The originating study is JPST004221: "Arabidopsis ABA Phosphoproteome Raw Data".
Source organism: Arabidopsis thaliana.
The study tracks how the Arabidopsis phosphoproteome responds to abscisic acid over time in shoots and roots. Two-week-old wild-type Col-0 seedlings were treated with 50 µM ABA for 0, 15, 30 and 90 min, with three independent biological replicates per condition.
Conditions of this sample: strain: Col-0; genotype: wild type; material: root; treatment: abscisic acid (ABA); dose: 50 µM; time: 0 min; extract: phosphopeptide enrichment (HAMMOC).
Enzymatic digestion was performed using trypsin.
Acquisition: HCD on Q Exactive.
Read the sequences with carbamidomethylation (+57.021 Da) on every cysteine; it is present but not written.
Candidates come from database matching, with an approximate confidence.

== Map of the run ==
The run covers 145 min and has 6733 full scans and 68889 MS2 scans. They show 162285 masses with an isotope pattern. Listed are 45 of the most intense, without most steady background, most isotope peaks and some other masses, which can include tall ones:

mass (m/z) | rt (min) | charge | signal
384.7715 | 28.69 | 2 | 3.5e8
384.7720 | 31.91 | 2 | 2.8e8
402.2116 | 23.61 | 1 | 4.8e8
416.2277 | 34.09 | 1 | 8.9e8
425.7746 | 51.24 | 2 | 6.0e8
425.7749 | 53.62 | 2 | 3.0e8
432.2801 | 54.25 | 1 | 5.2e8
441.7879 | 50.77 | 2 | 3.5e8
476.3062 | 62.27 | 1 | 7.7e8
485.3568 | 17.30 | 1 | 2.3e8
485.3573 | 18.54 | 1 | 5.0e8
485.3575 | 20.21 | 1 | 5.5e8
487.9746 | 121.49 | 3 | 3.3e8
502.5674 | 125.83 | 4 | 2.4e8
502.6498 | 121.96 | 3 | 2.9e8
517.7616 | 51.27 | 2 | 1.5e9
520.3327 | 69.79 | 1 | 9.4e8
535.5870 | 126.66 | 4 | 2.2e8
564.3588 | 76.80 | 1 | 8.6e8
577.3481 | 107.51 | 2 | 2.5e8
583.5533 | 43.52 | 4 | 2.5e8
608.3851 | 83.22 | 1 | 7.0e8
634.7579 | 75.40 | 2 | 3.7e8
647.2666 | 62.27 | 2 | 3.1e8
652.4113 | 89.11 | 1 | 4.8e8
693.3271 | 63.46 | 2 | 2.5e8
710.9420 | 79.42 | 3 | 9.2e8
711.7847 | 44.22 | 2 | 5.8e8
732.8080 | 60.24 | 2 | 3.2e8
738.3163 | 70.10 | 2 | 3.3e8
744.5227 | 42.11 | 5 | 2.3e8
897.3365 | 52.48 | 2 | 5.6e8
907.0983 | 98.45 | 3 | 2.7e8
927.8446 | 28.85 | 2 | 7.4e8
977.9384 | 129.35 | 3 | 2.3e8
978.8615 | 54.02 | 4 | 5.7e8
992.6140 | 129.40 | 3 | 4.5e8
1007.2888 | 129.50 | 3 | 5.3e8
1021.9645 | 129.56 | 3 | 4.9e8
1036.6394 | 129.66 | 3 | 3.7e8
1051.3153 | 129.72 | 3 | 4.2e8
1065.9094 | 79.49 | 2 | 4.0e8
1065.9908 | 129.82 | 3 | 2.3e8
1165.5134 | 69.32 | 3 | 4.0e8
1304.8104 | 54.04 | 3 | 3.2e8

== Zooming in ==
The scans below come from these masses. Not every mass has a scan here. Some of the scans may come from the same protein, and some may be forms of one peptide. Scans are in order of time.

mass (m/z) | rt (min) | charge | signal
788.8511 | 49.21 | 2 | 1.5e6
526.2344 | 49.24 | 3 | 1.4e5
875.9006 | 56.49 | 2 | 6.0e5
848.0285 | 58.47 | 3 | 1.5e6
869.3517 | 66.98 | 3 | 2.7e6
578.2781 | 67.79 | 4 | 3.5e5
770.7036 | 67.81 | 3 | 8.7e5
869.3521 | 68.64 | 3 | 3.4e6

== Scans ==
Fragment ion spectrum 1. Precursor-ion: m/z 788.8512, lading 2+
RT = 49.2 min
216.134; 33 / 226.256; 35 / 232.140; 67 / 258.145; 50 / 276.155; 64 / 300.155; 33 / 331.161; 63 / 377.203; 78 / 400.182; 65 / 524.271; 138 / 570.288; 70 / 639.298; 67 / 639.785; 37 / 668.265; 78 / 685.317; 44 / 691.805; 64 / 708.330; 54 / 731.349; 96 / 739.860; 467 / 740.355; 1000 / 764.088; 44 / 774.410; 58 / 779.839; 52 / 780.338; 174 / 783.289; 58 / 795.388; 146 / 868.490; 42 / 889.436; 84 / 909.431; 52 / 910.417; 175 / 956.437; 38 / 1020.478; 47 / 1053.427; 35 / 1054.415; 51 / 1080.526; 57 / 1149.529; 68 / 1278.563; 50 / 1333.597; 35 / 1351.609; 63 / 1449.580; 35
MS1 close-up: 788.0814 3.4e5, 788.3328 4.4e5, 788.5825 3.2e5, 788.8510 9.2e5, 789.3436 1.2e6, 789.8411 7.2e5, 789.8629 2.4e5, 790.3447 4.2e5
Leading candidate: KSDS(ph)GINGVDFTEK (firm, 98%)
Annotation:
739.860 → precursor-H3PO4++
780.338 → precursor-NH3++
795.388 → y7
524.271 → y4
377.203 → y3
668.265 → b6
570.288 → b6-H3PO4
639.298 → y5
400.182 → b4-H3PO4
276.155 → y2
331.161 → b3
779.839 → precursor-H2O++
909.431 → y8
258.145 → y2-H2O
1053.427 → b10
216.134 → b2

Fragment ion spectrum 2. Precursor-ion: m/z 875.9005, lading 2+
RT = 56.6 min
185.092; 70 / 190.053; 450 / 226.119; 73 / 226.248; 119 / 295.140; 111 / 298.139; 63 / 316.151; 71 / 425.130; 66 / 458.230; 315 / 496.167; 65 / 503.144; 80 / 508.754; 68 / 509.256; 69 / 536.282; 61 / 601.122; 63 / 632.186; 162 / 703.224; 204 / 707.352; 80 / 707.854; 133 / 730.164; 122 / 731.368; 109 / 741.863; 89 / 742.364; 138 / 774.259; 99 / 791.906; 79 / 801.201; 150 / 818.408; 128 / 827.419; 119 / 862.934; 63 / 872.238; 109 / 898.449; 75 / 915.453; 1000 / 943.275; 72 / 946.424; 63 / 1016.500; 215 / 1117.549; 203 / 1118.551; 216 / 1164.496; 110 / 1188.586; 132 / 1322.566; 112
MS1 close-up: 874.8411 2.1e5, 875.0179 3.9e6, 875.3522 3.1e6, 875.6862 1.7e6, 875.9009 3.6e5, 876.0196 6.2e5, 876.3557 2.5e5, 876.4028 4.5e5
Leading candidate: AVS(ph)PQATTPSGGTGASGPK (good, 90%)
Annotation:
915.453 → y11
458.230 → y11++
1118.551 → y13 isotope
1016.500 → y12
1117.549 → y13
742.364 → y17-H3PO4++ isotope
707.854 → y16++ isotope
1188.586 → y14
731.368 → y9
741.863 → y17-H3PO4++
707.352 → y16++
226.119 → PQ internal
185.092 → PS internal
509.256 → y12++ isotope
508.754 → y12++
536.282 → b6-H3PO4

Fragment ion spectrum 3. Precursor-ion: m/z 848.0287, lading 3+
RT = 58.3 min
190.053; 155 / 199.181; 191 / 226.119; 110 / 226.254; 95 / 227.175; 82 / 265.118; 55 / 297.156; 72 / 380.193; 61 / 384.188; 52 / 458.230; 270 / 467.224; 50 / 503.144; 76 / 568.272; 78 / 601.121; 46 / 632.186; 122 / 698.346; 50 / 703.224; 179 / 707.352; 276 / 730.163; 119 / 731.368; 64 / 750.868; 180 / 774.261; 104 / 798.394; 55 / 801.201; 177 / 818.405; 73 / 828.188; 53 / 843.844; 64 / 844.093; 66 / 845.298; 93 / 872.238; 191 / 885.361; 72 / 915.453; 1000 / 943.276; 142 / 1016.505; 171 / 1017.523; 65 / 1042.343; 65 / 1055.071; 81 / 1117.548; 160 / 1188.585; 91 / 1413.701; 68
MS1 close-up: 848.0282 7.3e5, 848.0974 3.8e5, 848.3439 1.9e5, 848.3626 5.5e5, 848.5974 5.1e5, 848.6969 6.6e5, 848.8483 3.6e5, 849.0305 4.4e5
Relative to scan 2, the neutral mass is about 791.28 Da heavier. The peaks in common include scan 2's y9, y11, y11++, y12, y13, y14 and y16++.
Leading candidate: (ac)-M(ox)ES(ph)DEAAAVSPQATTPSGGTGASGPK (firm, 99%)
Annotation:
915.453 → y11
707.352 → y16++
458.230 → y11++
872.238 → b7
750.868 → y17++
703.224 → b6-H3PO4
801.201 → b6
1016.505 → y12
1117.548 → y13
190.053 → b1
943.276 → b8
632.186 → b5-H3PO4
730.163 → b5
226.119 → PQ internal
774.261 → b7-H3PO4
845.298 → b8-H3PO4
1188.585 → y14
503.144 → b4-H3PO4
818.405 → y10
297.156 → PQA internal
1413.701 → y16
1042.343 → b9
731.368 → y9
384.188 → SPQA internal
698.346 → y16-H2O++
601.121 → b4

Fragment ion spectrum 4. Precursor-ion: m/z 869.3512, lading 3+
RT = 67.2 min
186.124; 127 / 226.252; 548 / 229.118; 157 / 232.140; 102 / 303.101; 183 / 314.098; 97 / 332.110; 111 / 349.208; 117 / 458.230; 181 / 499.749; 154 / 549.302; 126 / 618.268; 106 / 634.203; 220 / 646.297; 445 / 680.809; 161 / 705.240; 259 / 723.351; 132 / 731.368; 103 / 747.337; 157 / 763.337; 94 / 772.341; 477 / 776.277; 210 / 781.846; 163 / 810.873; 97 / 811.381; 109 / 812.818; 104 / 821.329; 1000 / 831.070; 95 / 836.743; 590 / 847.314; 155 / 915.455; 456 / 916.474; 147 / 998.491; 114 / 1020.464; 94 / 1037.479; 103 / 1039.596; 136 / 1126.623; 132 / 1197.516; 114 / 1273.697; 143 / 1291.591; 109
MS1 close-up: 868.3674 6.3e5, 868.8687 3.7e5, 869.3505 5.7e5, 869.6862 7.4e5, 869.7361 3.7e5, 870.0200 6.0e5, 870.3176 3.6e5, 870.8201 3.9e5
Compared with scan 3, the neutral mass is about 63.97 Da heavier. Recurring here: that scan's y9, y11 and y11++.
Leading candidate: (ac)-MESDEAAAVS(ph)PQATT(ph)PSGGTGASGPK (good, 85%)
Annotation:
915.455 → y11
705.240 → b6
634.203 → b5
776.277 → b7
303.101 → b2
458.230 → y11++
781.846 → y17-H3PO4++
747.337 → y16++
847.314 → b8
499.749 → y12-H3PO4++
1197.516 → y13
998.491 → y12-H3PO4
332.110 → ESD internal
731.368 → y9
314.098 → ESD-H2O internal

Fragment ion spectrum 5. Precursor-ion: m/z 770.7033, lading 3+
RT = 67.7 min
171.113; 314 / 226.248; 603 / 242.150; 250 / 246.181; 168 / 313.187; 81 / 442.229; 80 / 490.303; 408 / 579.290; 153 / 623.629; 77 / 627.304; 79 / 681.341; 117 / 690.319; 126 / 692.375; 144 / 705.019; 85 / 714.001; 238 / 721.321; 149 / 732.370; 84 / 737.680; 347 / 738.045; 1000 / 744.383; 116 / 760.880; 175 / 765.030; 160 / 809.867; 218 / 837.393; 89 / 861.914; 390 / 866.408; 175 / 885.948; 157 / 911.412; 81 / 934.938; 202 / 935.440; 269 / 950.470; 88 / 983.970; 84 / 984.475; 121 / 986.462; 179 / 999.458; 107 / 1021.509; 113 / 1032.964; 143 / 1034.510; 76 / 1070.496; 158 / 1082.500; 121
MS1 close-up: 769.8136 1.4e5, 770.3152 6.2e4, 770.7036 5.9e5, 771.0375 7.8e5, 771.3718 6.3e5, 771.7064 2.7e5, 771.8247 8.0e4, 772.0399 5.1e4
Leading candidate: VAAAEHISQFNEEARS(ph)PFVK (good, 90%)
Annotation:
738.045 → precursor-H3PO4+++
490.303 → y4
861.914 → b16-H3PO4++
737.680 → y19+++
171.113 → b2
935.440 → y15++ isotope
242.150 → b3
714.001 → y18+++
809.867 → y13++
934.938 → y15++
760.880 → y13-H3PO4++
866.408 → y14++
246.181 → y2
765.030 → precursor-NH3+++
1070.496 → y18++
885.948 → y15-H3PO4++
579.290 → b6
692.375 → b7
1032.964 → b18++
690.319 → y17+++
984.475 → b18-H3PO4++ isotope
1082.500 → b19++
1021.509 → y18-H3PO4++
999.458 → y16++
950.470 → y16-H3PO4++
983.970 → b18-H3PO4++
313.187 → b4
442.229 → b5

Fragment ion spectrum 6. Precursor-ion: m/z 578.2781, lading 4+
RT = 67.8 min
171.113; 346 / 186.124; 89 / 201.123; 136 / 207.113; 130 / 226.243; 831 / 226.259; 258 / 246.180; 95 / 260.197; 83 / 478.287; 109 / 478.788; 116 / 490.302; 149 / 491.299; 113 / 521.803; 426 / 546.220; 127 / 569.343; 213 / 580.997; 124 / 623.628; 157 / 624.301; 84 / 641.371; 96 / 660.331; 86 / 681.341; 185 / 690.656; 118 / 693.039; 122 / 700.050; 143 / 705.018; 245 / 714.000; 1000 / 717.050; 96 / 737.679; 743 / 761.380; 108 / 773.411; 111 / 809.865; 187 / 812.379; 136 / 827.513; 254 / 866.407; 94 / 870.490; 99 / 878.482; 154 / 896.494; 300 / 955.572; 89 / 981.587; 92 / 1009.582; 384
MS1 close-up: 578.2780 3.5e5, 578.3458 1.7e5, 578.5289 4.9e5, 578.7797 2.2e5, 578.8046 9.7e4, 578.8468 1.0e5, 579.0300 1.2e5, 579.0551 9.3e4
The same neutral mass as scan 5, in a different charge state and at about the same time. Recurring here: that scan's b2, y2, y4, y13++, y14++, y18+++ and y19+++.
Leading candidate: VAAAEHISQFNEEARS(ph)PFVK (good, 85%); else VAAAEHIS(ph)QFNEEARSPFVK (speculative, 5%)
These differ only in where the modification sits.
Annotation (top candidate):
714.000 → y18+++
737.679 → y19+++
171.113 → b2
809.865 → y13++
623.628 → y15+++
490.302 → y4
246.180 → y2
866.407 → y14++

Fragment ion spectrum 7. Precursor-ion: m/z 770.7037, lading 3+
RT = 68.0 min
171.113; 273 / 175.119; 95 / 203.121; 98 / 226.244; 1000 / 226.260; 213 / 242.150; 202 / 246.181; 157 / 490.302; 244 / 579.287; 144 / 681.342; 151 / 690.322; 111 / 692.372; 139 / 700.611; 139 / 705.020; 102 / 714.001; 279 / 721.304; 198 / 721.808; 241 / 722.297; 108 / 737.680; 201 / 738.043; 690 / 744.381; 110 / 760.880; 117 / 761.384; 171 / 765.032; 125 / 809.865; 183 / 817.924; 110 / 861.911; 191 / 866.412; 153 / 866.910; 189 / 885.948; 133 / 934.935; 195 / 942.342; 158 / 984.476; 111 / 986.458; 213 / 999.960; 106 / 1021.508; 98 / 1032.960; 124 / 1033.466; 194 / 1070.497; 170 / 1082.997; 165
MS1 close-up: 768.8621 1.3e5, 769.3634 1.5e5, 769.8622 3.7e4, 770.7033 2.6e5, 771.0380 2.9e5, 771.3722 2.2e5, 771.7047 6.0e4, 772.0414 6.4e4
Same precursor as scan 5 and at about the same time. Shared peaks include scan 5's y4, y13++, y14++, y15++, y17+++, y18++, y18+++ and y19+++.
Leading candidate: VAAAEHISQFNEEARS(ph)PFVK (good, 85%); else VAAAEHIS(ph)QFNEEARSPFVK (speculative, 5%)
These differ only in where the modification sits.
Annotation (top candidate):
738.043 → precursor-H3PO4+++
714.001 → y18+++
171.113 → b2
490.302 → y4
242.150 → b3
737.680 → y19+++
934.935 → y15++
1033.466 → b18++ isotope
861.911 → b16-H3PO4++
866.910 → y14++ isotope
809.865 → y13++
761.384 → y13-H3PO4++ isotope
1070.497 → y18++
246.181 → y2
866.412 → y14++
579.287 → b6
692.372 → b7
885.948 → y15-H3PO4++
765.032 → precursor-NH3+++
1032.960 → b18++
760.880 → y13-H3PO4++
690.322 → y17+++
1021.508 → y18-H3PO4++

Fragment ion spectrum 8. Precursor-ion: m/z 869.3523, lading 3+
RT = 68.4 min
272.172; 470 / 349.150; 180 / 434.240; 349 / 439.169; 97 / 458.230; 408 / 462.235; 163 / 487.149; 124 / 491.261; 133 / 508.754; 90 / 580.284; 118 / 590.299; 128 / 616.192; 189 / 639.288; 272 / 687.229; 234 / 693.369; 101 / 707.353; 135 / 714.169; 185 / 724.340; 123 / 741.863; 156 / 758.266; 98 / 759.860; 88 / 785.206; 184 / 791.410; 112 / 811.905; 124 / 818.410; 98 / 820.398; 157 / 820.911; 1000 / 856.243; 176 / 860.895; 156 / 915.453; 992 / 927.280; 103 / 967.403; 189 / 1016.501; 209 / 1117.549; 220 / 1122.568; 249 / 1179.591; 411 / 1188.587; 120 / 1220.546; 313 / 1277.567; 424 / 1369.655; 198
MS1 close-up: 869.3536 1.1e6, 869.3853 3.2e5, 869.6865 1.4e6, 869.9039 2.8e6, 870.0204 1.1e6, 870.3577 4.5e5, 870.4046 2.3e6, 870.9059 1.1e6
Relative to scan 3, this peptide measures about 63.97 Da heavier. Shared peaks include that scan's y11, y11++, y12, y13, y14 and y16++.
Leading candidate: (ac)-MES(ph)DEAAAVS(ph)PQATTPSGGTGASGPK (good, 90%)
Annotation:
915.453 → y11
458.230 → y11++
687.229 → b6-H3PO4
1117.549 → y13
1016.501 → y12
616.192 → b5-H3PO4
714.169 → b5
785.206 → b6
856.243 → b7
741.863 → y17-H3PO4++
707.353 → y16++
487.149 → b4-H3PO4
1188.587 → y14
927.280 → b8
758.266 → b7-H3PO4
508.754 → y12++

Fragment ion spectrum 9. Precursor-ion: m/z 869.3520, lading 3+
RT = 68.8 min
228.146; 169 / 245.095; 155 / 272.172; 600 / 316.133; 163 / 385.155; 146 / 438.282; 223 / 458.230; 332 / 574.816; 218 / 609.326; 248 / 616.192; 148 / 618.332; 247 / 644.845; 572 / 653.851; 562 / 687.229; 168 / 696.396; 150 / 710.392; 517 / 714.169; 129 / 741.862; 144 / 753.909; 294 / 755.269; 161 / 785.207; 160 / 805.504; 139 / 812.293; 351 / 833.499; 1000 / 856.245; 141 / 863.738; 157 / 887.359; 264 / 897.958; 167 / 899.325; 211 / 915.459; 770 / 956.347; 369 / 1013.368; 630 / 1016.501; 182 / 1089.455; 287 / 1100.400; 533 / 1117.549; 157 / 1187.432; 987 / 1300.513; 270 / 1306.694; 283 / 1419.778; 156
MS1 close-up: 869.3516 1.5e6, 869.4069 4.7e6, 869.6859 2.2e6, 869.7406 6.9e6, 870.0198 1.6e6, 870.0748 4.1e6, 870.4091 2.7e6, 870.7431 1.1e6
Same precursor as scan 8 and at about the same time. Shared peaks include scan 8's b5, b6, b7, y11, y11++, y12 and y13.
Leading candidate: (ac)-MES(ph)DEAAAVS(ph)PQATTPSGGTGASGPK (good, 90%)
Annotation:
915.459 → y11
458.230 → y11++
1016.501 → y12
687.229 → b6-H3PO4
897.958 → y21-H3PO4++
785.207 → b6
1117.549 → y13
616.192 → b5-H3PO4
741.862 → y17-H3PO4++
856.245 → b7
714.169 → b5

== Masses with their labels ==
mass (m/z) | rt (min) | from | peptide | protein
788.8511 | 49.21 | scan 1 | KSDS(ph)GINGVDFTEK | RFS5
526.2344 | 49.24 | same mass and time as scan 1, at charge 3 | KSDS(ph)GINGVDFTEK | RFS5
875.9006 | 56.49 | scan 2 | AVS(ph)PQATTPSGGTGASGPK | MSI4
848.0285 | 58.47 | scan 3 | (ac)-M(ox)ES(ph)DEAAAVSPQATTPSGGTGASGPK | MSI4
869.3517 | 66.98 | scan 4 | (ac)-MESDEAAAVS(ph)PQATT(ph)PSGGTGASGPK | MSI4
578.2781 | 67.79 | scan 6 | VAAAEHISQFNEEARS(ph)PFVK (site uncertain) | MSI4
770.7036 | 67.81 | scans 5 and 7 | VAAAEHISQFNEEARS(ph)PFVK | MSI4
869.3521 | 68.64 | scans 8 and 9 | (ac)-MES(ph)DEAAAVS(ph)PQATTPSGGTGASGPK | MSI4

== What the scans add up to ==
- Scans 2, 3, 4, 5, 6, 7, 8 and 9: 3 peptides of WD-40 repeat-containing protein MSI4 (MSI4, O22607). These scans cover residues 1-26 and 137-156 of its 507 residues.